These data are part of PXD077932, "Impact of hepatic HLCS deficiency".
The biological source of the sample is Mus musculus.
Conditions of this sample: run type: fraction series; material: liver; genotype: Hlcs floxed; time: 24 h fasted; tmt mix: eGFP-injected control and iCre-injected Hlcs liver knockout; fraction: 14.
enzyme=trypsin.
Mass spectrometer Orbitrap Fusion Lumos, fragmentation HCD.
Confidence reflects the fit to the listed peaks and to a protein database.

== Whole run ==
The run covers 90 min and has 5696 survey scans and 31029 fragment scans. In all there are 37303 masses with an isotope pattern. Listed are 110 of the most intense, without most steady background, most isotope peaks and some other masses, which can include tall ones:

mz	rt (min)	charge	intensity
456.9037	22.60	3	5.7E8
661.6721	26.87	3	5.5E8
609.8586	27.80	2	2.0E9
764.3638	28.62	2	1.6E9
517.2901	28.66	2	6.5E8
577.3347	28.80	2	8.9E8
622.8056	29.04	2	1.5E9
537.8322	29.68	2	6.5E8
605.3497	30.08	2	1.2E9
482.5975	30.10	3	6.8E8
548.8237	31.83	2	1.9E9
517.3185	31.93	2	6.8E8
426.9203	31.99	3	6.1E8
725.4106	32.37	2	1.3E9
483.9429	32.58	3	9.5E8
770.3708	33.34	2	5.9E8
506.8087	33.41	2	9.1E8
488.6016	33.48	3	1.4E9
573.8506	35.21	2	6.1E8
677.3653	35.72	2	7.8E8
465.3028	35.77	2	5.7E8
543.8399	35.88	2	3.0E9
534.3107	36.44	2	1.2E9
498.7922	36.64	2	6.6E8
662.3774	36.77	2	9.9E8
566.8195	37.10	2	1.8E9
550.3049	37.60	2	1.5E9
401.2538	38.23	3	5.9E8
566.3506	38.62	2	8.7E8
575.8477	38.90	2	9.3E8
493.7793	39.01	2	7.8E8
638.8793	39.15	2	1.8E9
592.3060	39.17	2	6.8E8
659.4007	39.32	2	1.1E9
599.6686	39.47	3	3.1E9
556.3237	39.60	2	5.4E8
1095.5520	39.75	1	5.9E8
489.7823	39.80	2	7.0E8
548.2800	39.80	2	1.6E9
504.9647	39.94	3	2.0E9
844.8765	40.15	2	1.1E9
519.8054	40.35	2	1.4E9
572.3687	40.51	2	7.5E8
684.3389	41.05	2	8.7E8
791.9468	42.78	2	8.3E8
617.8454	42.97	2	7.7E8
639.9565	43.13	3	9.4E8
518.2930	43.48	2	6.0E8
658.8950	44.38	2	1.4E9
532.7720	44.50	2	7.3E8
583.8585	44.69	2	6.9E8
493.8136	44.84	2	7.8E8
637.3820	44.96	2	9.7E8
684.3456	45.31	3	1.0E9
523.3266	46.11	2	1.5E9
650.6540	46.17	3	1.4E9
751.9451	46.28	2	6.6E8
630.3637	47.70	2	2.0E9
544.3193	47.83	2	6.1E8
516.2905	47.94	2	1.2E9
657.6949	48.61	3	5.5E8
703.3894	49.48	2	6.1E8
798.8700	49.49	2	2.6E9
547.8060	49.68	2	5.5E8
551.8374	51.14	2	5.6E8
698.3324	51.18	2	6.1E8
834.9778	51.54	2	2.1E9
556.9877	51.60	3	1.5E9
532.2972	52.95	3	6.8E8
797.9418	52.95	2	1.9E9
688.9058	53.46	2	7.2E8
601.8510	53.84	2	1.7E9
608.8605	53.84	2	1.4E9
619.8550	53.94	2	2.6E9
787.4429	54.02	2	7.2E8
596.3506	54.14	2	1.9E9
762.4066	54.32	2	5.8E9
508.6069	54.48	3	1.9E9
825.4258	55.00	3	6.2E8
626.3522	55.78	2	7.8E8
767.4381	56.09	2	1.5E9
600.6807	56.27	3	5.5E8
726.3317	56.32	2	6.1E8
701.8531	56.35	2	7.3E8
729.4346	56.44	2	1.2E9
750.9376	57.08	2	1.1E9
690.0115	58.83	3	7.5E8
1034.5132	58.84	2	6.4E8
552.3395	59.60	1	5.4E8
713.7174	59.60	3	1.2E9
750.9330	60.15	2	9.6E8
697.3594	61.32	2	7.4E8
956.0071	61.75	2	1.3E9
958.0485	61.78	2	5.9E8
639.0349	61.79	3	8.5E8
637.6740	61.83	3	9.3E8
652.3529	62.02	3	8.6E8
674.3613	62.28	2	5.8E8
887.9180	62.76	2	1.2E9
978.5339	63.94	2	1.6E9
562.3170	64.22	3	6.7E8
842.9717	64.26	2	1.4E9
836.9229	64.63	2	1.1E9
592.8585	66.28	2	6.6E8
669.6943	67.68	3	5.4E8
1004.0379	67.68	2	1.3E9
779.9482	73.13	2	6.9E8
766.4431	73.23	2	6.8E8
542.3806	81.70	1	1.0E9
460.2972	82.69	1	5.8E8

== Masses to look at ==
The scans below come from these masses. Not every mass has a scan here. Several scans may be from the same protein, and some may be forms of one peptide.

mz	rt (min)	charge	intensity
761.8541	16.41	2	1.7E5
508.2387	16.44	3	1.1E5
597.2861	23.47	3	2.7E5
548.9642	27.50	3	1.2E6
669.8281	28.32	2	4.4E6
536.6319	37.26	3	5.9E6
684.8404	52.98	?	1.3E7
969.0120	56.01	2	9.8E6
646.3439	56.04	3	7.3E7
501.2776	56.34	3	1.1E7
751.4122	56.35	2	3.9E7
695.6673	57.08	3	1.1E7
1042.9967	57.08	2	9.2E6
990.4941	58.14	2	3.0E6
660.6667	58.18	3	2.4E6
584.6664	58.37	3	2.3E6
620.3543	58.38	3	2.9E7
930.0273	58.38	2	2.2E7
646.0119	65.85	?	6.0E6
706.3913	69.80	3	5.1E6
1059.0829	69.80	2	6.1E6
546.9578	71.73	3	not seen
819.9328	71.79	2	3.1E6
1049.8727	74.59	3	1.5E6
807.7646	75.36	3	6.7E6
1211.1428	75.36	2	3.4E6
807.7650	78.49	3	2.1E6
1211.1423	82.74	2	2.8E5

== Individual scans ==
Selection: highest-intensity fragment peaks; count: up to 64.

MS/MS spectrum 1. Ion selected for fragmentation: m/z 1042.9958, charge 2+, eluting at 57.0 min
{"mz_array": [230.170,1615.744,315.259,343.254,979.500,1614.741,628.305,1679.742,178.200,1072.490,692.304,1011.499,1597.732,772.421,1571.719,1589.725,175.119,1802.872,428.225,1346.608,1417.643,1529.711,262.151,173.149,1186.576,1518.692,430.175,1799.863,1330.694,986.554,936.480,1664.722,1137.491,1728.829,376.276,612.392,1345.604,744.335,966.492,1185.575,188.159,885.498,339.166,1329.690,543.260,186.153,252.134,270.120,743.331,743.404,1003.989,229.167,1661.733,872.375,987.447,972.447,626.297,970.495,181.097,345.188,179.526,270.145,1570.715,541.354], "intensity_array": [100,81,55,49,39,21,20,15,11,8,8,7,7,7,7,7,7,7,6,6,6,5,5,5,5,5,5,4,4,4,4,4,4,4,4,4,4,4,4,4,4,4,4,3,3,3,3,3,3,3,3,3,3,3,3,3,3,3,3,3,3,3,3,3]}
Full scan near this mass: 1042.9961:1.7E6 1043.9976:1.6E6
Peak labels: 175.119: y1, 262.151: y2, 343.254: b1, 541.354: b3, 612.392: b4, 772.421: b5, 885.498: b6, 986.554: b7, 1329.690: b10, 345.188: y3-CH4SO, 692.304: y6-CH4SO, 315.259: a1, 252.134: internal PTA-H2O, 270.145: internal PTA, 430.175: internal PTAC[Carbamidomethyl], 543.260: internal PTAC[Carbamidomethyl]I, 230.170: tag ion, 1330.694: b10 13C
Proposed peptides:
1. [TMT6plex]-IPTAC[Carbamidomethyl]ITVEDAEM[Oxidation]M[Oxidation]SR (0.99)
Source protein: Carboxypeptidase Q (Cpq, Q9WVJ3)

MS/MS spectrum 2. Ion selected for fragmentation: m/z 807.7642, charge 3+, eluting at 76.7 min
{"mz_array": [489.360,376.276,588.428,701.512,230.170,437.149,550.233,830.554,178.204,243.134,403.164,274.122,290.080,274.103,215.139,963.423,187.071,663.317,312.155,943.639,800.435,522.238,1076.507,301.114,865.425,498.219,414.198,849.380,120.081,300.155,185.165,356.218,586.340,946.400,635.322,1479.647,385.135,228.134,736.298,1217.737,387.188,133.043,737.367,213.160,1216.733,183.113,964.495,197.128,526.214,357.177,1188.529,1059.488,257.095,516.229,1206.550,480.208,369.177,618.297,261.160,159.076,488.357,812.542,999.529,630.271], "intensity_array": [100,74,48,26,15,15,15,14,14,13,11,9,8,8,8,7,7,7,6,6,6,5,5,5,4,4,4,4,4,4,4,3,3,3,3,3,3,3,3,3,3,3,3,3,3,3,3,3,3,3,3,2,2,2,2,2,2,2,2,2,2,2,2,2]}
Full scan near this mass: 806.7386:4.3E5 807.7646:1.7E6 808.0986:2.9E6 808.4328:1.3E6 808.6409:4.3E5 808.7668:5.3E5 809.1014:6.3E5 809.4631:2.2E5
Peak labels: 376.276: y1, 489.360: y2, 588.428: y3, 701.512: y4, 830.554: y5, 943.639: y6, 1216.733: y9, 274.122: b2, 403.164: b3, 550.233: b4, 663.317: b5, 849.380: b7, 963.423: b8, 1076.507: b9, 812.542: y5-H2O, 946.400: b8-NH3, 1059.488: b9-NH3, 1188.529: b10-NH3, 522.238: a4, 635.322: a5, 159.076: internal GE-CO, 185.165: internal LV-CO, 187.071: internal GE, 213.160: internal LV, 215.139: internal LE-CO, 228.134: internal NL, 243.134: internal LE, 261.160: internal FL, 274.103: internal ESG, 290.080: internal C[Carbamidomethyl]E, 300.155: internal LGE, 301.114: internal GEN, 356.218: internal LEL, 357.177: internal ENL, 387.188: internal LESG, 414.198: internal LGEN, 437.149: internal C[Carbamidomethyl]EF, 120.081: immonium F, 133.043: immonium C(cam), 230.170: tag ion, 1217.737: y9 13C
Proposed peptides:
1. IC[Carbamidomethyl]EFLGENLESGELELVLK[TMT6plex] (0.99)
Source protein: Sulfotransferase 2A8 (Sult2a8, Q8BGL3)

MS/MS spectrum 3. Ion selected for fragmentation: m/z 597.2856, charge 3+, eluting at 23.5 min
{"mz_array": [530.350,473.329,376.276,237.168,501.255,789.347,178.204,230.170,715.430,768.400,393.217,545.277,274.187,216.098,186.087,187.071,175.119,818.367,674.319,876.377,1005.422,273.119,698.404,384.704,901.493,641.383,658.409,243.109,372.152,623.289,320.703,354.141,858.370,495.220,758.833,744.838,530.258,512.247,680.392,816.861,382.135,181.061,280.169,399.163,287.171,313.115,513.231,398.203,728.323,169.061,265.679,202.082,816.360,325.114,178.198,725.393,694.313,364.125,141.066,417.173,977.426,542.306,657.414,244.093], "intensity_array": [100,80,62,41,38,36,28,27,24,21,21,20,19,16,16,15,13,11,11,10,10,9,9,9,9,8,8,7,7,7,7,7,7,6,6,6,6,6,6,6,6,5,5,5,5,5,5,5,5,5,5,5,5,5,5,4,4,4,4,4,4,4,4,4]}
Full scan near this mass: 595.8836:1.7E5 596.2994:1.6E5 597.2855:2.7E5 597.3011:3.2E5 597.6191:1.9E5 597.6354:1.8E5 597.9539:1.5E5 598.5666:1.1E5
Peak labels: 175.119: y1, 274.187: y2, 280.169: y4 2+, 393.217: y6 2+, 501.255: y8 2+, 623.289: y10 2+, 545.277: b3, 674.319: b4, 789.347: b5, 876.377: b6, 1005.422: b7, 694.313: b10 2+, 758.833: b11 2+, 542.306: y4-NH3, 768.400: y6-NH3, 384.704: y6-NH3 2+, 858.370: b6-H2O, 977.426: a7, 512.247: internal EPER, 230.170: tag ion
Proposed peptides:
1. [TMT6plex]-EADEDSEPEREVR (0.99)
Source protein: Ubiquitin carboxyl-terminal hydrolase 39 (Usp39, Q3TIX9)

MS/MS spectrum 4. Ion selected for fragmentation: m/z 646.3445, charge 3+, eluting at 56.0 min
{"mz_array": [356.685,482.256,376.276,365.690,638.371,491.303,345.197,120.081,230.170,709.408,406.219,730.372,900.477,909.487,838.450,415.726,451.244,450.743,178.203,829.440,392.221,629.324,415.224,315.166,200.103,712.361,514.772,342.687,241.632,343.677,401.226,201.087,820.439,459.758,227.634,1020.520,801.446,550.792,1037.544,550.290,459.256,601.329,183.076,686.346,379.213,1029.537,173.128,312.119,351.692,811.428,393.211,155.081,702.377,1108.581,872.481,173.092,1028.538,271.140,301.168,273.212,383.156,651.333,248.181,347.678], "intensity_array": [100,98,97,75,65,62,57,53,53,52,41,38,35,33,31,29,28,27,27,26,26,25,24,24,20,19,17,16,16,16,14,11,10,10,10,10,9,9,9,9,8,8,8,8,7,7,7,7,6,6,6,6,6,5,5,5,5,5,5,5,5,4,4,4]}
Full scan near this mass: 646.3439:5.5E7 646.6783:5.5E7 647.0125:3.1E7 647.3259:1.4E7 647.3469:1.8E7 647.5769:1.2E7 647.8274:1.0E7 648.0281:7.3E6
Peak labels: 376.276: y1, 491.303: y2, 638.371: y3, 709.408: y4, 838.450: y5, 909.487: y6, 1037.544: y7, 1108.581: y8, 345.197: b1, 482.256: b2, 241.632: b2 2+, 629.324: b3, 315.166: b3 2+, 730.372: b4, 365.690: b4 2+, 829.440: b5, 415.224: b5 2+, 900.477: b6, 450.743: b6 2+, 1028.538: b7, 514.772: b7 2+, 550.290: b8 2+, 820.439: y5-H2O, 1020.520: y7-NH3, 712.361: b4-H2O, 356.685: b4-H2O 2+, 811.428: b5-H2O, 406.219: b5-H2O 2+, 601.329: a3, 702.377: a4, 801.446: a5, 872.481: a6, 173.092: internal AE-CO, 183.076: internal AE-H2O, 200.103: internal AQ, 201.087: internal AE, 271.140: internal AQA, 120.081: immonium F, 230.170: tag ion, 451.244: b6 2+ 13C, 550.792: b8 2+ 13C
Proposed peptides:
1. [TMT6plex]-N[Deamidated]HFTVAQAEAFDK[TMT6plex] (0.99)
Source protein: Sulfotransferase 2A8 (Sult2a8, Q8BGL3) (or a close relative)

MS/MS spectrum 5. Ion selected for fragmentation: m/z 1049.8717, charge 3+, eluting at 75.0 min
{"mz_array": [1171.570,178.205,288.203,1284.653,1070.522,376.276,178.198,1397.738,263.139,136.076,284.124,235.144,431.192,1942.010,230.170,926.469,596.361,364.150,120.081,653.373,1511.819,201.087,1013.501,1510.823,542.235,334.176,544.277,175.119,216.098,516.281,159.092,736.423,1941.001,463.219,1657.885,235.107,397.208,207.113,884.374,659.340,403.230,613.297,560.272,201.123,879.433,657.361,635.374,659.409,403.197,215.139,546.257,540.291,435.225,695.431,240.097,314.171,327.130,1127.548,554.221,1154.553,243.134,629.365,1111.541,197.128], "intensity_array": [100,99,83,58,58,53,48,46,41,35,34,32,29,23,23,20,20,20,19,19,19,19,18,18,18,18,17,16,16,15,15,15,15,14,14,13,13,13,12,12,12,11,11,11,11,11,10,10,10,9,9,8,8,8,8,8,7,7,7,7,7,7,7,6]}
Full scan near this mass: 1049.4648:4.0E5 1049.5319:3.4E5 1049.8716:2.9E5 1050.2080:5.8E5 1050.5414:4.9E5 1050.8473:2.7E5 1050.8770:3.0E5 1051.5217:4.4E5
Peak labels: nothing assigned
Proposed peptides: unknown

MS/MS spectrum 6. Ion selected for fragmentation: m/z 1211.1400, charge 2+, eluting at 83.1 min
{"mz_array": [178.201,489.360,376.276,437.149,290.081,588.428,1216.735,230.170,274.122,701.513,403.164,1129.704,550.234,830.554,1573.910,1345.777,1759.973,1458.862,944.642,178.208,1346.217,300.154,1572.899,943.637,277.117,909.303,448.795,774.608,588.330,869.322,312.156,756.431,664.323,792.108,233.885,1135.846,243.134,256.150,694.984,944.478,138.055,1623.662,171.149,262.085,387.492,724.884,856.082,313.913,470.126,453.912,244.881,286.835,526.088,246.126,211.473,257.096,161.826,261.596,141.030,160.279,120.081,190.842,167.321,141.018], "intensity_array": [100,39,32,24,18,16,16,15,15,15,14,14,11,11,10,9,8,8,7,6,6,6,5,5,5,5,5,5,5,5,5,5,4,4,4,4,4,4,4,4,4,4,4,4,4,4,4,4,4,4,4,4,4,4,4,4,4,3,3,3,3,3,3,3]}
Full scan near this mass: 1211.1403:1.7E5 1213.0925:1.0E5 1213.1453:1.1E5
The same neutral mass as scan 2, at another charge, but 6 min later. Recurring here: scan 2's b4, y1, y2, y3, y4, y5, y6 and y9.
Peak labels: 376.276: y1, 489.360: y2, 588.428: y3, 701.513: y4, 830.554: y5, 943.637: y6, 1129.704: y8, 1216.735: y9, 1345.777: y10, 1458.862: y11, 1572.899: y12, 274.122: b2, 403.164: b3, 550.234: b4, 246.126: a2, 300.154: internal LGE, 437.149: internal C[Carbamidomethyl]EF, 120.081: immonium F, 230.170: tag ion, 1573.910: y12 13C
Proposed peptides:
1. IC[Carbamidomethyl]EFLGENLESGELELVLK[TMT6plex] (0.99)
Source protein: Sulfotransferase 2A8 (Sult2a8, Q8BGL3)

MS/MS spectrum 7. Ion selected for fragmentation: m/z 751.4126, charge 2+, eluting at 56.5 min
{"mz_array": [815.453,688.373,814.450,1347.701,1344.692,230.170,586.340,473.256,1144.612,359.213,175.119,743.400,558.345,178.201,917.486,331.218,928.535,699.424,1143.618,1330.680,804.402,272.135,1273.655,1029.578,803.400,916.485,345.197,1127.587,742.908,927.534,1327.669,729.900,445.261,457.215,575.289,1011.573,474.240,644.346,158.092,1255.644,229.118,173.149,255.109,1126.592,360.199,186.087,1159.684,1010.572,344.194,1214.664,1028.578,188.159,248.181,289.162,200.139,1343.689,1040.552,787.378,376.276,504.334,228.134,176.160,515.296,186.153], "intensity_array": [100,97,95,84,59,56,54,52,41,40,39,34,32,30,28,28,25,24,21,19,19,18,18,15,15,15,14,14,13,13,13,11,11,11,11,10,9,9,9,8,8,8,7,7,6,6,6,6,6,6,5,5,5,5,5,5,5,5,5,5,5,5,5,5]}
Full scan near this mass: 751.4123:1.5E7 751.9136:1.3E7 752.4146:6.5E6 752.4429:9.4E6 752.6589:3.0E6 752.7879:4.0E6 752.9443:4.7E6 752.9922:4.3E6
Peak labels: 175.119: y1, 289.162: y2, 360.199: y3, 474.240: y4, 575.289: y5, 688.373: y6, 803.400: y7, 916.485: y8, 1029.578: y9, 1143.618: y10, 359.213: b1, 473.256: b2, 586.340: b3, 699.424: b4, 814.450: b5, 927.534: b6, 1028.578: b7, 158.092: y1-NH3, 272.135: y2-NH3, 457.215: y4-NH3, 1126.592: y10-NH3, 1010.572: b7-H2O, 331.218: a1, 445.261: a2, 558.345: a3, 186.087: internal NA, 200.139: internal NI-CO, 228.134: internal NI, 229.118: internal ID, 230.170: tag ion
Proposed peptides:
1. [TMT6plex]-ENIIDLTNANR (0.99)
Source protein: Major urinary protein 20 (Mup20, Q5FW60)

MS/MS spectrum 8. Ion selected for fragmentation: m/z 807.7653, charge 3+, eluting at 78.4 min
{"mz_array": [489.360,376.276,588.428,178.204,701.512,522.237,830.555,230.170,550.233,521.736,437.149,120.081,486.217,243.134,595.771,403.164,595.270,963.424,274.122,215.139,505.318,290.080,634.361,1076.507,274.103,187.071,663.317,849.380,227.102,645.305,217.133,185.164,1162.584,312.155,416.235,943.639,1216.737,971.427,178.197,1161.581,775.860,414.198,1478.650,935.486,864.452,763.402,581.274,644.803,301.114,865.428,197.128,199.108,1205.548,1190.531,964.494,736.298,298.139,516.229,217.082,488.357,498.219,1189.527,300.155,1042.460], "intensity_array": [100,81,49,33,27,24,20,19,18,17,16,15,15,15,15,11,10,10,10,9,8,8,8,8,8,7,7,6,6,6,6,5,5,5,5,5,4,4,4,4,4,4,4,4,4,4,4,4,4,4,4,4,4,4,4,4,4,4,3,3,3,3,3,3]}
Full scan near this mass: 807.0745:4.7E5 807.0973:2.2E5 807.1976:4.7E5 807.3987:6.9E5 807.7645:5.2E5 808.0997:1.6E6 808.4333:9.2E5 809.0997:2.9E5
The same precursor as scan 2, but 2 min later. The peaks in common include that scan's b9, y1, y2, y3, y4, y5, y6 and y9.
Peak labels: 376.276: y1, 489.360: y2, 588.428: y3, 701.512: y4, 830.555: y5, 943.639: y6, 1216.737: y9, 274.122: b2, 403.164: b3, 550.233: b4, 663.317: b5, 849.380: b7, 963.424: b8, 1076.507: b9, 1205.548: b10, 1478.650: b13, 645.305: b5-H2O, 522.237: a4, 187.071: internal GE, 215.139: internal LE-CO, 217.082: internal ES, 243.134: internal LE, 274.103: internal ESG, 290.080: internal C[Carbamidomethyl]E, 300.155: internal LGE, 301.114: internal GEN, 414.198: internal LGEN, 437.149: internal C[Carbamidomethyl]EF, 486.217: internal ENLE, 120.081: immonium F, 230.170: tag ion
Proposed peptides:
1. IC[Carbamidomethyl]EFLGENLESGELELVLK[TMT6plex] (0.99)
Source protein: Sulfotransferase 2A8 (Sult2a8, Q8BGL3)

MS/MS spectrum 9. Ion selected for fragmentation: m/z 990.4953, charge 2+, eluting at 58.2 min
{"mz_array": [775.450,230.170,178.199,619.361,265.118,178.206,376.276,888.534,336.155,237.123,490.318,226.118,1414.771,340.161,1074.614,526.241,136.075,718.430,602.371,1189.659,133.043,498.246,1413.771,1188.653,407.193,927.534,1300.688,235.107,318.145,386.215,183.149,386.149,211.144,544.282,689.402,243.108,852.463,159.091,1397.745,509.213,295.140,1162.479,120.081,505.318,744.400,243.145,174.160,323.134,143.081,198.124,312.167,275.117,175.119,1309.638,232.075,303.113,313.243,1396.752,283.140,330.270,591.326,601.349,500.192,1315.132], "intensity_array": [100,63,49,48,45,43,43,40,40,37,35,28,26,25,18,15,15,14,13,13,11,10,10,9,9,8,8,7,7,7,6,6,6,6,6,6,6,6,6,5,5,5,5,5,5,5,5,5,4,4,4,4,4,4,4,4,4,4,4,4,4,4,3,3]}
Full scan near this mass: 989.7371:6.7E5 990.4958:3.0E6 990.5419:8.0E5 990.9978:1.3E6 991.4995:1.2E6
Peak labels: 376.276: y1, 490.318: y2, 619.361: y3, 718.430: y4, 775.450: y5, 888.534: y6, 1074.614: y7, 1188.653: y8, 1413.771: y10, 265.118: b2, 336.155: b3, 407.193: b4, 601.349: y3-H2O, 1396.752: y10-NH3, 318.145: b3-H2O, 237.123: a2, 143.081: internal AA, 198.124: internal PQ-CO, 226.118: internal PQ, 232.075: internal AC[Carbamidomethyl], 235.107: internal YA, 243.108: internal QN, 303.113: internal AAC[Carbamidomethyl], 340.161: internal PQN, 386.149: internal C[Carbamidomethyl]PQ, 500.192: internal C[Carbamidomethyl]PQN, 526.241: internal PQNW, 133.043: immonium C(cam), 136.075: immonium Y, 159.091: immonium W, 230.170: tag ion, 1189.659: y8 13C, 1397.745: y10-NH3 13C
Proposed peptides:
1. TYAAC[Carbamidomethyl]PQNWIGVENK[TMT6plex] (0.99)
Source protein: C-type lectin domain family 2 member D (Clec2d, Q91V08)

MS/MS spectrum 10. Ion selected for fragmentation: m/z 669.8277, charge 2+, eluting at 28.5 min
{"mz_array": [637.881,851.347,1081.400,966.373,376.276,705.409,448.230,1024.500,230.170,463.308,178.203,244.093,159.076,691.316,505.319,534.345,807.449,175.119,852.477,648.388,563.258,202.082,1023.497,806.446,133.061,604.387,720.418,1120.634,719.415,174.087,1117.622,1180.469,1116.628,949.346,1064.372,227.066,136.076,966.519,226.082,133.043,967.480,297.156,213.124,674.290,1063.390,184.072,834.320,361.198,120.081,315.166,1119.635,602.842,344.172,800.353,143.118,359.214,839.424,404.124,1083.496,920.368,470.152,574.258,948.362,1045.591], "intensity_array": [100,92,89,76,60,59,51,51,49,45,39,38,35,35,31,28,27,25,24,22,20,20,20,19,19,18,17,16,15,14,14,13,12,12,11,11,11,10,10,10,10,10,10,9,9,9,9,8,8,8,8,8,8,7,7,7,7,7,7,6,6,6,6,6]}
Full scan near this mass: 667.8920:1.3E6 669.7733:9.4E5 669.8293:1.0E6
Peak labels: 376.276: y1, 463.308: y2, 534.345: y3, 648.388: y4, 705.409: y5, 852.477: y6, 966.519: y7, 244.093: b2, 226.082: b2-H2O, 227.066: b2-NH3, 470.152: b4-NH3, 120.081: immonium F, 230.170: tag ion
Proposed peptides:
1. DQENFGNASK[TMT6plex] (0.99)
Source protein: Intersectin-2 (Itsn2, Q9Z0R6)

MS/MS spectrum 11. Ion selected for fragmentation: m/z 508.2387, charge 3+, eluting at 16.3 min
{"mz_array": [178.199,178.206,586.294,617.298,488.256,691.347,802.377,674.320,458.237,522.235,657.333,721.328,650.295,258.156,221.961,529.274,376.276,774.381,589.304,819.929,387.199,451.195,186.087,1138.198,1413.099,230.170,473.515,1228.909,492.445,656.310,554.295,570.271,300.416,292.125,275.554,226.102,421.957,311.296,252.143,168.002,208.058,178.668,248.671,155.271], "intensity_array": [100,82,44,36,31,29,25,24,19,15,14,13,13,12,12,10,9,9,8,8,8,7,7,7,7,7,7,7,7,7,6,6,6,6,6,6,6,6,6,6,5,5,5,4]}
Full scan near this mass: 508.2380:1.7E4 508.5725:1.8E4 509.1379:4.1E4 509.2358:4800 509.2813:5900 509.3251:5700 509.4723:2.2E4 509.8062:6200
Peak labels: 451.195: y3, 226.102: y3 2+, 522.235: y4, 650.295: y6, 721.328: y7, 488.256: b2, 617.298: b3, 674.320: b4, 802.377: b5, 258.156: y2-CH4SO, 387.199: y3-CH4SO, 458.237: y4-CH4SO, 529.274: y5-CH4SO, 586.294: y6-CH4SO, 657.333: y7-CH4SO, 656.310: b4-H2O, 589.304: a3, 774.381: a5, 230.170: tag ion
Proposed peptides:
1. [TMT6plex]-EEEGQAGAAEM[Oxidation]R (0.99)
Source protein: CDK5 regulatory subunit-associated protein 3 (Cdk5rap3, Q99LM2)

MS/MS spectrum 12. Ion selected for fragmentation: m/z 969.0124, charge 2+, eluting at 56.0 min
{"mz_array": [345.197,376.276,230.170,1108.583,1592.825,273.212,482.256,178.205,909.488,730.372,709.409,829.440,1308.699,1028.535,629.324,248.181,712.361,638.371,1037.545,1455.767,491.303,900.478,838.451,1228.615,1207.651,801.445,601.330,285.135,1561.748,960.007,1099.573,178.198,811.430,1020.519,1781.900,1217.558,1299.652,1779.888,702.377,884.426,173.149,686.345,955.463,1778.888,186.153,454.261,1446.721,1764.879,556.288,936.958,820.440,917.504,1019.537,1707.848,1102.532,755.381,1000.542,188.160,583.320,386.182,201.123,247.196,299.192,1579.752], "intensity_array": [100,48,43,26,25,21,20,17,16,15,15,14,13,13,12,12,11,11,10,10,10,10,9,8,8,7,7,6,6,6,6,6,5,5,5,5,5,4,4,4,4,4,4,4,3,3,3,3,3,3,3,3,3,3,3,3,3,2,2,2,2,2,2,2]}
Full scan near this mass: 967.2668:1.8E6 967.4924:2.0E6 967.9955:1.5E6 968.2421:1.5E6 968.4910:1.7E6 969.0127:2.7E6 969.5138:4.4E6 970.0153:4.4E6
Same neutral mass as scan 4, at another charge and at about the same time. The peaks in common include that scan's y1, y2, y3, y4, y5, y6, y7 and y8.
Peak labels: 376.276: y1, 491.303: y2, 638.371: y3, 709.409: y4, 838.451: y5, 909.488: y6, 1037.545: y7, 1108.583: y8, 1207.651: y9, 1308.699: y10, 1455.767: y11, 1592.825: y12, 345.197: b1, 482.256: b2, 629.324: b3, 730.372: b4, 829.440: b5, 900.478: b6, 1028.535: b7, 1099.573: b8, 1228.615: b9, 1299.652: b10, 1446.721: b11, 1561.748: b12, 820.440: y5-H2O, 1019.537: y7-H2O, 1020.519: y7-NH3, 712.361: b4-H2O, 811.430: b5-H2O, 454.261: a2, 601.330: a3, 702.377: a4, 801.445: a5, 1000.542: a7, 960.007: prec-H2O 2+, 201.123: internal TV, 285.135: internal HF, 386.182: internal HFT, 230.170: tag ion
Proposed peptides:
1. [TMT6plex]-N[Deamidated]HFTVAQAEAFDK[TMT6plex] (0.99)
Source protein: Sulfotransferase 2A8 (Sult2a8, Q8BGL3) (or a close relative)

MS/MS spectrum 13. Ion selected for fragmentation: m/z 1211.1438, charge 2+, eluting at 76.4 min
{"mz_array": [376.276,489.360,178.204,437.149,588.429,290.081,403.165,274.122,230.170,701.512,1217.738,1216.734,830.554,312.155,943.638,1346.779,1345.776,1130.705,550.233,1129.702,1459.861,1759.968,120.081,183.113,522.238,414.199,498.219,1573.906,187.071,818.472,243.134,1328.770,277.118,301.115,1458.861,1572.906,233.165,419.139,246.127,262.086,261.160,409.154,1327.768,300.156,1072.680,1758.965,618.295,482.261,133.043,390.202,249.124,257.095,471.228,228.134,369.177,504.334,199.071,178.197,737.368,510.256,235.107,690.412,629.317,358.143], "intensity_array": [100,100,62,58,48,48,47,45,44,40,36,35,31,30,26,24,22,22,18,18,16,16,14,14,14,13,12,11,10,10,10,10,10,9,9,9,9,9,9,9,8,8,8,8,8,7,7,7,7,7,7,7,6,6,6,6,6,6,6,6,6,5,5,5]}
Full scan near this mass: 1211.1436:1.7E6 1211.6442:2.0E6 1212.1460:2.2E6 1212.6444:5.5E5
The same neutral mass as scan 8, at another charge, but 2 min earlier. Recurring here: scan 8's b4, y1, y2, y3, y4, y5, y6 and y9.
Peak labels: 376.276: y1, 489.360: y2, 588.429: y3, 701.512: y4, 830.554: y5, 943.638: y6, 1072.680: y7, 1129.702: y8, 1216.734: y9, 1345.776: y10, 1458.861: y11, 1572.906: y12, 1758.965: y14, 274.122: b2, 403.165: b3, 550.233: b4, 1327.768: y10-H2O, 246.127: a2, 522.238: a4, 187.071: internal GE, 228.134: internal NL, 233.165: internal FL-CO, 243.134: internal LE, 249.124: internal EF-CO, 261.160: internal FL, 262.086: internal C[Carbamidomethyl]E-CO, 277.118: internal EF, 290.081: internal C[Carbamidomethyl]E, 300.156: internal LGE, 301.115: internal GEN, 390.202: internal EFL, 414.199: internal LGEN, 419.139: internal C[Carbamidomethyl]EF-H2O, 437.149: internal C[Carbamidomethyl]EF, 120.081: immonium F, 133.043: immonium C(cam), 230.170: tag ion, 1130.705: y8 13C, 1217.738: y9 13C, 1328.770: y10-H2O 13C, 1346.779: y10 13C, 1459.861: y11 13C, 1573.906: y12 13C
Proposed peptides:
1. IC[Carbamidomethyl]EFLGENLESGELELVLK[TMT6plex] (0.99)
Source protein: Sulfotransferase 2A8 (Sult2a8, Q8BGL3)

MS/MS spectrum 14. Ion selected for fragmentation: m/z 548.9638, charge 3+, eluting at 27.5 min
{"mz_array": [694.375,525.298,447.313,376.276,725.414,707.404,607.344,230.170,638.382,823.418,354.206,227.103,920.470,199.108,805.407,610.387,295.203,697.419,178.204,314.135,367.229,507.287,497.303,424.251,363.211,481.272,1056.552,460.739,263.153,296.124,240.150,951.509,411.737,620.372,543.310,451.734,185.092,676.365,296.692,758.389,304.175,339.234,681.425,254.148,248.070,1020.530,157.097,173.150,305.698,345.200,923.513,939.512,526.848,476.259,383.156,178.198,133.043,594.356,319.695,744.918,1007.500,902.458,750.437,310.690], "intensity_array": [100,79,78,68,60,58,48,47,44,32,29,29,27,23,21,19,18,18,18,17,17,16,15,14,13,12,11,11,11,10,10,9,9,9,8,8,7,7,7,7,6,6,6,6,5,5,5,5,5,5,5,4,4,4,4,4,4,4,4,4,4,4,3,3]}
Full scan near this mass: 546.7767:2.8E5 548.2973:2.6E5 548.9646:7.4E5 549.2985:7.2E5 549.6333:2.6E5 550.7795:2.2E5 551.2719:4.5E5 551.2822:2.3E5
Peak labels: 376.276: y1, 447.313: y2, 607.344: y3, 304.175: y3 2+, 694.375: y4, 823.418: y5, 920.470: y6, 460.739: y6 2+, 1007.500: y7, 367.229: b1, 424.251: b2, 525.298: b3, 263.153: b3 2+, 638.382: b4, 319.695: b4 2+, 725.414: b5, 363.211: b5 2+, 411.737: b6 2+, 951.509: b7, 476.259: b7 2+, 676.365: y4-H2O, 805.407: y5-H2O, 902.458: y6-H2O, 451.734: y6-H2O 2+, 507.287: b3-H2O, 254.148: b3-H2O 2+, 620.372: b4-H2O, 310.690: b4-H2O 2+, 707.404: b5-H2O, 354.206: b5-H2O 2+, 1020.530: b8-H2O, 339.234: a1, 497.303: a3, 610.387: a4, 697.419: a5, 923.513: a7, 157.097: internal SP-CO, 185.092: internal SP, 199.108: internal PE-CO, 227.103: internal PE, 248.070: internal SC[Carbamidomethyl], 296.124: internal SPE-H2O, 314.135: internal SPE, 133.043: immonium C(cam), 230.170: tag ion
Proposed peptides:
1. [TMT6plex]-HGTISPESC[Carbamidomethyl]AK[TMT6plex] (0.99)
Source protein: C-type lectin domain family 2 member D (Clec2d, Q91V08)

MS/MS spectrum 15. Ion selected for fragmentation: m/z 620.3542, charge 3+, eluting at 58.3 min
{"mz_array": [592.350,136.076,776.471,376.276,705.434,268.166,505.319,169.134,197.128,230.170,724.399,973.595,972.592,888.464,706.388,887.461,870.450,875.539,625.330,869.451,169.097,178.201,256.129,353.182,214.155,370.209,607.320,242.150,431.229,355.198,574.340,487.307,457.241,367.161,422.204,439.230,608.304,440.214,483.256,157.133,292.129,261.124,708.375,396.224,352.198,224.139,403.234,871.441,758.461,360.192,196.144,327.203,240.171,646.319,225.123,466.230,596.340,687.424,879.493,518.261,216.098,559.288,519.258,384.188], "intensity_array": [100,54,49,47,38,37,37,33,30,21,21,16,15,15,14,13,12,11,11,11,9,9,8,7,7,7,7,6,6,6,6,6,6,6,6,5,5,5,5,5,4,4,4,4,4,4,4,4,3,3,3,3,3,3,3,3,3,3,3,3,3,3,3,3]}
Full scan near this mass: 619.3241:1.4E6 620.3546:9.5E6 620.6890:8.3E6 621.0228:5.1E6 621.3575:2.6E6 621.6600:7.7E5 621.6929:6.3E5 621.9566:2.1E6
Peak labels: 376.276: y1, 505.319: y2, 592.350: y3, 705.434: y4, 776.471: y5, 875.539: y6, 972.592: y7, 242.150: b2, 370.209: b3, 457.241: b4, 625.330: b6, 724.399: b7, 887.461: b8, 487.307: y2-H2O, 574.340: y3-H2O, 687.424: y4-H2O, 758.461: y5-H2O, 224.139: b2-H2O, 225.123: b2-NH3, 352.198: b3-H2O, 353.182: b3-NH3, 439.230: b4-H2O, 440.214: b4-NH3, 607.320: b6-H2O, 608.304: b6-NH3, 706.388: b7-H2O, 869.451: b8-H2O, 214.155: a2, 169.097: internal PA, 169.134: internal PV-CO, 197.128: internal PV, 216.098: internal QS, 256.129: internal SPA, 261.124: internal YP, 268.166: internal PAV, 355.198: internal SPAV, 360.192: internal VYP, 384.188: internal QSPA, 431.229: internal PAVY, 136.076: immonium Y, 230.170: tag ion, 888.464: b8 13C, 973.595: y7 13C
Proposed peptides:
1. QLQSPAVYPVALSEK[TMT6plex] (0.99)
Source protein: Nicotinate phosphoribosyltransferase (Naprt, Q8CC86)

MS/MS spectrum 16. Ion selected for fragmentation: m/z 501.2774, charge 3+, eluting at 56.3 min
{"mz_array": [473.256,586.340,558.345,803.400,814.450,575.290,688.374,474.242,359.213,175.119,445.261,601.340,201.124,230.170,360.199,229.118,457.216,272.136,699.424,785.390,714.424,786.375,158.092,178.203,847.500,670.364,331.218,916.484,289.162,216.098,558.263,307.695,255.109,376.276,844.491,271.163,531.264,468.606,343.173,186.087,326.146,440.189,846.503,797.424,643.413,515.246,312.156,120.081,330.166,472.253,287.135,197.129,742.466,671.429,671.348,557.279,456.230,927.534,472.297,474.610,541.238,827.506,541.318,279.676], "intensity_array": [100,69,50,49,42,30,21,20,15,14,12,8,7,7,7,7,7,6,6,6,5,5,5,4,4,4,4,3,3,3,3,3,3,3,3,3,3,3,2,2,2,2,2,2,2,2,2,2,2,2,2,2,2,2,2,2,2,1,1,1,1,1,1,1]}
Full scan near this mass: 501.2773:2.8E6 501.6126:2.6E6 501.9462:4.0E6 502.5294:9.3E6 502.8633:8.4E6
The same neutral mass as scan 7, at another charge and at about the same time. Recurring here: scan 7's y1, y2, y3, y4, y5, y6, y7 and y8.
Peak labels: 175.119: y1, 289.162: y2, 360.199: y3, 474.242: y4, 575.290: y5, 688.374: y6, 803.400: y7, 916.484: y8, 359.213: b1, 473.256: b2, 586.340: b3, 699.424: b4, 814.450: b5, 927.534: b6, 158.092: y1-NH3, 272.136: y2-NH3, 343.173: y3-NH3, 457.216: y4-NH3, 557.279: y5-H2O, 558.263: y5-NH3, 670.364: y6-H2O, 671.348: y6-NH3, 785.390: y7-H2O, 786.375: y7-NH3, 456.230: b2-NH3, 797.424: b5-NH3, 331.218: a1, 445.261: a2, 558.345: a3, 671.429: a4, 186.087: internal NA, 201.124: internal ID-CO, 216.098: internal TN, 229.118: internal ID, 287.135: internal TNA, 312.156: internal DLT-H2O, 330.166: internal DLT, 230.170: tag ion
Proposed peptides:
1. [TMT6plex]-ENIIDLTNANR (0.99)
Source protein: Major urinary protein 20 (Mup20, Q5FW60)

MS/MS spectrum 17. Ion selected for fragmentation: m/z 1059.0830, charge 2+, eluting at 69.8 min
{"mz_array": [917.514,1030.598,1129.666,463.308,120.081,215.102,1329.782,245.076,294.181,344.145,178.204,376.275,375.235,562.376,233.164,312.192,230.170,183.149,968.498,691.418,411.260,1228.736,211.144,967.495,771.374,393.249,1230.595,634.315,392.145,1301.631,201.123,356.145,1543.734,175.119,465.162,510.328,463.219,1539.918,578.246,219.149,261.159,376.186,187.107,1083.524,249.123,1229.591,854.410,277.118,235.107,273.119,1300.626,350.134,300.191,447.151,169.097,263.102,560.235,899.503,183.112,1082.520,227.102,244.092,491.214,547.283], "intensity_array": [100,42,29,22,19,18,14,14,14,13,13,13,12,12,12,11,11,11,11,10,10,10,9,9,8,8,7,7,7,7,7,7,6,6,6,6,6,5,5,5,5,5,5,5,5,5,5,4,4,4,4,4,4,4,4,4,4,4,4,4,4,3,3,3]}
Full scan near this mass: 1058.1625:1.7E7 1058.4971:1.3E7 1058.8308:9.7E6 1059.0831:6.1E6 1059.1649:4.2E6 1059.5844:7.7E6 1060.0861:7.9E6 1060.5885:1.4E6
Peak labels: 376.275: y1, 463.308: y2, 562.376: y3, 691.418: y4, 917.514: y6, 1030.598: y7, 1129.666: y8, 1228.736: y9, 1329.782: y10, 1539.918: y12, 261.159: b2, 376.186: b3, 463.219: b4, 578.246: b5, 899.503: y6-H2O, 560.235: b5-H2O, 233.164: a2, 169.097: internal VS-H2O, 183.112: internal TV-H2O, 183.149: internal PI-CO, 187.107: internal VS, 201.123: internal TV, 211.144: internal PI, 227.102: internal PE, 235.107: internal FD-CO, 263.102: internal FD, 294.181: internal PIT-H2O, 300.191: internal TVV, 312.192: internal PIT, 350.134: internal FDS, 356.145: internal PEE, 411.260: internal PITV, 465.162: internal FDSD, 510.328: internal PITVV, 120.081: immonium F, 230.170: tag ion
Proposed peptides:
1. LFDSDPITVVLPEEVSK[TMT6plex] (0.99)
Source protein: Clusterin (Clu, Q06890)

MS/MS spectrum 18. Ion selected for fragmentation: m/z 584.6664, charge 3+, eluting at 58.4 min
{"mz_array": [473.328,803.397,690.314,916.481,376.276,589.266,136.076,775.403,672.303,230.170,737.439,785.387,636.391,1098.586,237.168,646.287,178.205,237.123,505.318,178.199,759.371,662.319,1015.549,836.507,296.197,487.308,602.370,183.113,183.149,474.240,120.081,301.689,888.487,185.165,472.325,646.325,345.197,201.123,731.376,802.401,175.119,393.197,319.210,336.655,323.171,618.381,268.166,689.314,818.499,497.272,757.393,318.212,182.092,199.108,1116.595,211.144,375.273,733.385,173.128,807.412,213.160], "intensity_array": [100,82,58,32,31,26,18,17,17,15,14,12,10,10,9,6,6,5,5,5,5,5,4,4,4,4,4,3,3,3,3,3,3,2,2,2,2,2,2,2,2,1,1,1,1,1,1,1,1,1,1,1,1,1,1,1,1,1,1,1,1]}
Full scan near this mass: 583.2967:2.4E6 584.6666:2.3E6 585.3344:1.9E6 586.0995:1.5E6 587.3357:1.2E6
Peak labels: 376.276: y1, 473.328: y2, 237.168: y2 2+, 636.391: y3, 737.439: y4, 836.507: y5, 345.197: b1, 474.240: b2, 589.266: b3, 690.314: b4, 803.397: b5, 916.481: b6, 1015.549: b7, 1116.595: b8, 618.381: y3-H2O, 818.499: y5-H2O, 672.303: b4-H2O, 785.387: b5-H2O, 1098.586: b8-H2O, 662.319: a4, 775.403: a5, 888.487: a6, 173.128: internal VT-CO, 183.113: internal VT-H2O, 185.165: internal IV-CO, 201.123: internal VT, 213.160: internal IV, 136.076: immonium Y, 230.170: tag ion
Proposed peptides:
1. [TMT6plex]-DEDTIIVTYPK[TMT6plex] (0.99)
Source protein: Sulfotransferase 2A8 (Sult2a8, Q8BGL3)

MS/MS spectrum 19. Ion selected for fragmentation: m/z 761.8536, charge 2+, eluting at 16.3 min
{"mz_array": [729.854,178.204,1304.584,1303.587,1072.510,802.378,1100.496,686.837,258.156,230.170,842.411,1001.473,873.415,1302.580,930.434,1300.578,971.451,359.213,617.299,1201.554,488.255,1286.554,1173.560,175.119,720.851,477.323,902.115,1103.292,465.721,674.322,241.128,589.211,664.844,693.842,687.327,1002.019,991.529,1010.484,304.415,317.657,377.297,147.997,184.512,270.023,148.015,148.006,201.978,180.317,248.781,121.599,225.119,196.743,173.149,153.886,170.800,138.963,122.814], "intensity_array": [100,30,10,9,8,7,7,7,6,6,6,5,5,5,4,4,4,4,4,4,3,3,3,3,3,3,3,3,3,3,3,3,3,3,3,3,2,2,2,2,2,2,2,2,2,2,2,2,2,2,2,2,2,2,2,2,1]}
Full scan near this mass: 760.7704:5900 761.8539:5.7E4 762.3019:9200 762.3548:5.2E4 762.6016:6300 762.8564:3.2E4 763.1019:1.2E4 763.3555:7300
Same neutral mass as scan 11, at another charge and at about the same time. Shared peaks include scan 11's b2, b3, b4 and b5.
Peak labels: 175.119: y1, 359.213: b1, 488.255: b2, 617.299: b3, 674.322: b4, 802.378: b5, 873.415: b6, 930.434: b7, 1001.473: b8, 1072.510: b9, 1201.554: b10, 258.156: y2-CH4SO, 842.411: y9-CH4SO, 971.451: y10-CH4SO, 1100.496: y11-CH4SO, 1173.560: a10, 729.854: prec-CH4SO 2+, 230.170: tag ion
Proposed peptides:
1. [TMT6plex]-EEEGQAGAAEM[Oxidation]R (0.99)
Source protein: CDK5 regulatory subunit-associated protein 3 (Cdk5rap3, Q99LM2)

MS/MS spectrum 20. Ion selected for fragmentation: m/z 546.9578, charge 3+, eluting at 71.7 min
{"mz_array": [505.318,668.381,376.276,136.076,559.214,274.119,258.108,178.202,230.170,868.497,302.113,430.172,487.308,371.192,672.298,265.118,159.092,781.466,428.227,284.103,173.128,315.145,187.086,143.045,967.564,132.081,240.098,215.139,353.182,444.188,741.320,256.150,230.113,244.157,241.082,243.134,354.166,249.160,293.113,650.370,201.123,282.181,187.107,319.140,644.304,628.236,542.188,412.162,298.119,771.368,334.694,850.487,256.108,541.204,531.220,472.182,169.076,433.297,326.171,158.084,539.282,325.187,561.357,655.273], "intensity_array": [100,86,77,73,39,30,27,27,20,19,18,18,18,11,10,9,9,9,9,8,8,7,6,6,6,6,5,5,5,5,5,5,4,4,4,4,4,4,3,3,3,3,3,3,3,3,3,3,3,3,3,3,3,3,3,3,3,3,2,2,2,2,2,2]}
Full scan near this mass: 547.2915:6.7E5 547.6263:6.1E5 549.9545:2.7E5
Peak labels: 376.276: y1, 505.318: y2, 668.381: y3, 334.694: y3 2+, 781.466: y4, 868.497: y5, 967.564: y6, 302.113: b2, 430.172: b3, 559.214: b4, 672.298: b5, 771.368: b6, 487.308: y2-H2O, 244.157: y2-H2O 2+, 650.370: y3-H2O, 850.487: y5-H2O, 284.103: b2-H2O, 412.162: b3-H2O, 541.204: b4-H2O, 542.188: b4-NH3, 655.273: b5-NH3, 274.119: a2, 531.220: a4, 644.304: a5, 173.128: internal SL-CO, 187.107: internal VS, 201.123: internal SL, 215.139: internal EI-CO, 230.113: internal QE-CO, 240.098: internal QE-H2O, 243.134: internal EI, 258.108: internal QE, 265.118: internal YE-CO, 293.113: internal YE, 315.145: internal WQ, 353.182: internal QEI-H2O, 371.192: internal QEI, 444.188: internal WQE, 136.076: immonium Y, 159.092: immonium W, 230.170: tag ion
Proposed peptides:
1. DWQEIVSLYEK[TMT6plex] (0.99)
Source protein: CDK5 regulatory subunit-associated protein 3 (Cdk5rap3, Q99LM2)

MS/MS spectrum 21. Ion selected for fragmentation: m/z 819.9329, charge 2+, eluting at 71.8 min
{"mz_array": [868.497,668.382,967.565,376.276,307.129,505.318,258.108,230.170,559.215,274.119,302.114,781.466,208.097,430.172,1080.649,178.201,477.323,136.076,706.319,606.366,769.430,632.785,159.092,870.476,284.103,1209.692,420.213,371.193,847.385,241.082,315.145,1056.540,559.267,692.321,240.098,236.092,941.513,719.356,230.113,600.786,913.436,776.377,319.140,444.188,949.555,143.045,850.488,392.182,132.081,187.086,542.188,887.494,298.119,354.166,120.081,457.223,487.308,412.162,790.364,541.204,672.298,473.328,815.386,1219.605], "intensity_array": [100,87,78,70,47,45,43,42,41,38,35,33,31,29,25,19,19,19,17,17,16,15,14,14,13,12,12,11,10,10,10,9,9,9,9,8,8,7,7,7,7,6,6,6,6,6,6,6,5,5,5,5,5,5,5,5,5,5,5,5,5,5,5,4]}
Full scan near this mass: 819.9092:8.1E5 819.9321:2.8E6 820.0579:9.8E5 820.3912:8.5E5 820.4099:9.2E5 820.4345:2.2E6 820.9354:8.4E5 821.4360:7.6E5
Same neutral mass as scan 20, in a different charge state and at about the same time. The peaks in common include scan 20's b4, b5, y1, y2, y3, y4, y5 and y6.
Peak labels: 376.276: y1, 505.318: y2, 668.382: y3, 781.466: y4, 868.497: y5, 967.565: y6, 1080.649: y7, 1209.692: y8, 302.114: b2, 430.172: b3, 559.215: b4, 672.298: b5, 487.308: y2-H2O, 850.488: y5-H2O, 949.555: y6-H2O, 284.103: b2-H2O, 412.162: b3-H2O, 541.204: b4-H2O, 542.188: b4-NH3, 274.119: a2, 230.113: internal QE-CO, 240.098: internal QE-H2O, 258.108: internal QE, 315.145: internal WQ, 371.193: internal QEI, 444.188: internal WQE, 136.076: immonium Y, 159.092: immonium W, 230.170: tag ion
Proposed peptides:
1. DWQEIVSLYEK[TMT6plex] (0.99)
Source protein: CDK5 regulatory subunit-associated protein 3 (Cdk5rap3, Q99LM2)

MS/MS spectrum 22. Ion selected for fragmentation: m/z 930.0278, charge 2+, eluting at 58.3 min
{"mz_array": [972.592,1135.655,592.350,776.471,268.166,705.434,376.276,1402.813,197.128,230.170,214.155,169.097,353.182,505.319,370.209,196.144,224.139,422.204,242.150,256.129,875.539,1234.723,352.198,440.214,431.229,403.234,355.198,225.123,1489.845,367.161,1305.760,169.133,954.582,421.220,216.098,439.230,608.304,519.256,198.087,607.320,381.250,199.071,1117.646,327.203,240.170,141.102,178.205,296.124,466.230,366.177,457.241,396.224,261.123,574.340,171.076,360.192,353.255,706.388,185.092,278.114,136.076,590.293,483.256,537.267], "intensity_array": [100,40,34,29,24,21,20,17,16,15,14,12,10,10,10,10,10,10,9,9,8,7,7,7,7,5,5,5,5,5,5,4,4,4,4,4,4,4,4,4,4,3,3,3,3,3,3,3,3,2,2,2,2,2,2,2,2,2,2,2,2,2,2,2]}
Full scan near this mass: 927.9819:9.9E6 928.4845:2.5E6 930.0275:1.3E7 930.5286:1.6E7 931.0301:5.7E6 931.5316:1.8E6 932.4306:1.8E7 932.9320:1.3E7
Same neutral mass as scan 15, at another charge and at about the same time. Recurring here: that scan's b4, y1, y2, y3, y4, y5, y6 and y7.
Peak labels: 376.276: y1, 505.319: y2, 592.350: y3, 705.434: y4, 776.471: y5, 875.539: y6, 972.592: y7, 1135.655: y8, 1234.723: y9, 1305.760: y10, 1402.813: y11, 1489.845: y12, 242.150: b2, 370.209: b3, 457.241: b4, 574.340: y3-H2O, 954.582: y7-H2O, 1117.646: y8-H2O, 224.139: b2-H2O, 225.123: b2-NH3, 352.198: b3-H2O, 353.182: b3-NH3, 439.230: b4-H2O, 440.214: b4-NH3, 537.267: b5-NH3, 607.320: b6-H2O, 608.304: b6-NH3, 706.388: b7-H2O, 214.155: a2, 141.102: internal PA-CO, 169.097: internal PA, 169.133: internal PV-CO, 185.092: internal SP, 197.128: internal PV, 198.087: internal QS-H2O, 216.098: internal QS, 256.129: internal SPA, 261.123: internal YP, 268.166: internal PAV, 355.198: internal SPAV, 360.192: internal VYP, 381.250: internal PVAL, 431.229: internal PAVY, 136.076: immonium Y, 230.170: tag ion
Proposed peptides:
1. QLQSPAVYPVALSEK[TMT6plex] (0.99)
Source protein: Nicotinate phosphoribosyltransferase (Naprt, Q8CC86)

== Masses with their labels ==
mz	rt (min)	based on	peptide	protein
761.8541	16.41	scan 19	[TMT6plex]-EEEGQAGAAEM[Oxidation]R	Cdk5rap3
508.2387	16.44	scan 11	[TMT6plex]-EEEGQAGAAEM[Oxidation]R	Cdk5rap3
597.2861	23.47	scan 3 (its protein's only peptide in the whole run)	[TMT6plex]-EADEDSEPEREVR	Usp39 (rests on one peptide)
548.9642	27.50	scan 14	[TMT6plex]-HGTISPESC[Carbamidomethyl]AK[TMT6plex]	Clec2d
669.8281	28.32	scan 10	DQENFGNASK[TMT6plex]	Itsn2
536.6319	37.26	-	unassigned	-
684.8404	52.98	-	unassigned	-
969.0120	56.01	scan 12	[TMT6plex]-N[Deamidated]HFTVAQAEAFDK[TMT6plex]	Sult2a8 (or a close relative)
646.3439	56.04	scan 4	[TMT6plex]-N[Deamidated]HFTVAQAEAFDK[TMT6plex]	Sult2a8 (or a close relative)
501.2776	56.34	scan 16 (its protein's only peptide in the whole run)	[TMT6plex]-ENIIDLTNANR	Mup20 (rests on one peptide)
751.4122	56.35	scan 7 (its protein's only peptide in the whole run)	[TMT6plex]-ENIIDLTNANR	Mup20 (rests on one peptide)
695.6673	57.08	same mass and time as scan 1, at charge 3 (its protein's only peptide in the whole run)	[TMT6plex]-IPTAC[Carbamidomethyl]ITVEDAEM[Oxidation]M[Oxidation]SR	Cpq (rests on one peptide)
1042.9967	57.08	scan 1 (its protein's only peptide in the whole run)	[TMT6plex]-IPTAC[Carbamidomethyl]ITVEDAEM[Oxidation]M[Oxidation]SR	Cpq (rests on one peptide)
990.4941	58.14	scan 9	TYAAC[Carbamidomethyl]PQNWIGVENK[TMT6plex]	Clec2d
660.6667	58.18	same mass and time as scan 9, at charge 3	TYAAC[Carbamidomethyl]PQNWIGVENK[TMT6plex]	Clec2d
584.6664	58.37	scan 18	[TMT6plex]-DEDTIIVTYPK[TMT6plex]	Sult2a8
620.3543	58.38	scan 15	QLQSPAVYPVALSEK[TMT6plex]	Naprt
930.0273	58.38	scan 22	QLQSPAVYPVALSEK[TMT6plex]	Naprt
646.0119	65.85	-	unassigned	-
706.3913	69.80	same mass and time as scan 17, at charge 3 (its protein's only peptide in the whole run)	LFDSDPITVVLPEEVSK[TMT6plex]	Clu (rests on one peptide)
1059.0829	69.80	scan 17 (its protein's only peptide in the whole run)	LFDSDPITVVLPEEVSK[TMT6plex]	Clu (rests on one peptide)
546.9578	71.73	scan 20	DWQEIVSLYEK[TMT6plex]	Cdk5rap3
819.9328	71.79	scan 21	DWQEIVSLYEK[TMT6plex]	Cdk5rap3
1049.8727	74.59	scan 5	unassigned	-
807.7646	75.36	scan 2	IC[Carbamidomethyl]EFLGENLESGELELVLK[TMT6plex]	Sult2a8
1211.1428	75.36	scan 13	IC[Carbamidomethyl]EFLGENLESGELELVLK[TMT6plex]	Sult2a8
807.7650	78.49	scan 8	IC[Carbamidomethyl]EFLGENLESGELELVLK[TMT6plex]	Sult2a8
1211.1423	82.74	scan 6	IC[Carbamidomethyl]EFLGENLESGELELVLK[TMT6plex]	Sult2a8

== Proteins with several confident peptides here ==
- Scans 2, 4, 6, 8, 12, 13 and 18: 3 peptides of Sulfotransferase 2A8 (Sult2a8, Q8BGL3). These scans cover residues 34-44, 198-216 and 253-265 of its 282 residues. 1 of the peptides could also come from a close relative.
- Scans 9 and 14: 2 peptides of C-type lectin domain family 2 member D (Clec2d, Q91V08). These scans cover residues 31-41 and 76-90 of its 207 residues.
- Scans 11, 19, 20 and 21: 2 peptides of CDK5 regulatory subunit-associated protein 3 (Cdk5rap3, Q99LM2). These scans cover residues 96-106 and 147-158 of its 503 residues.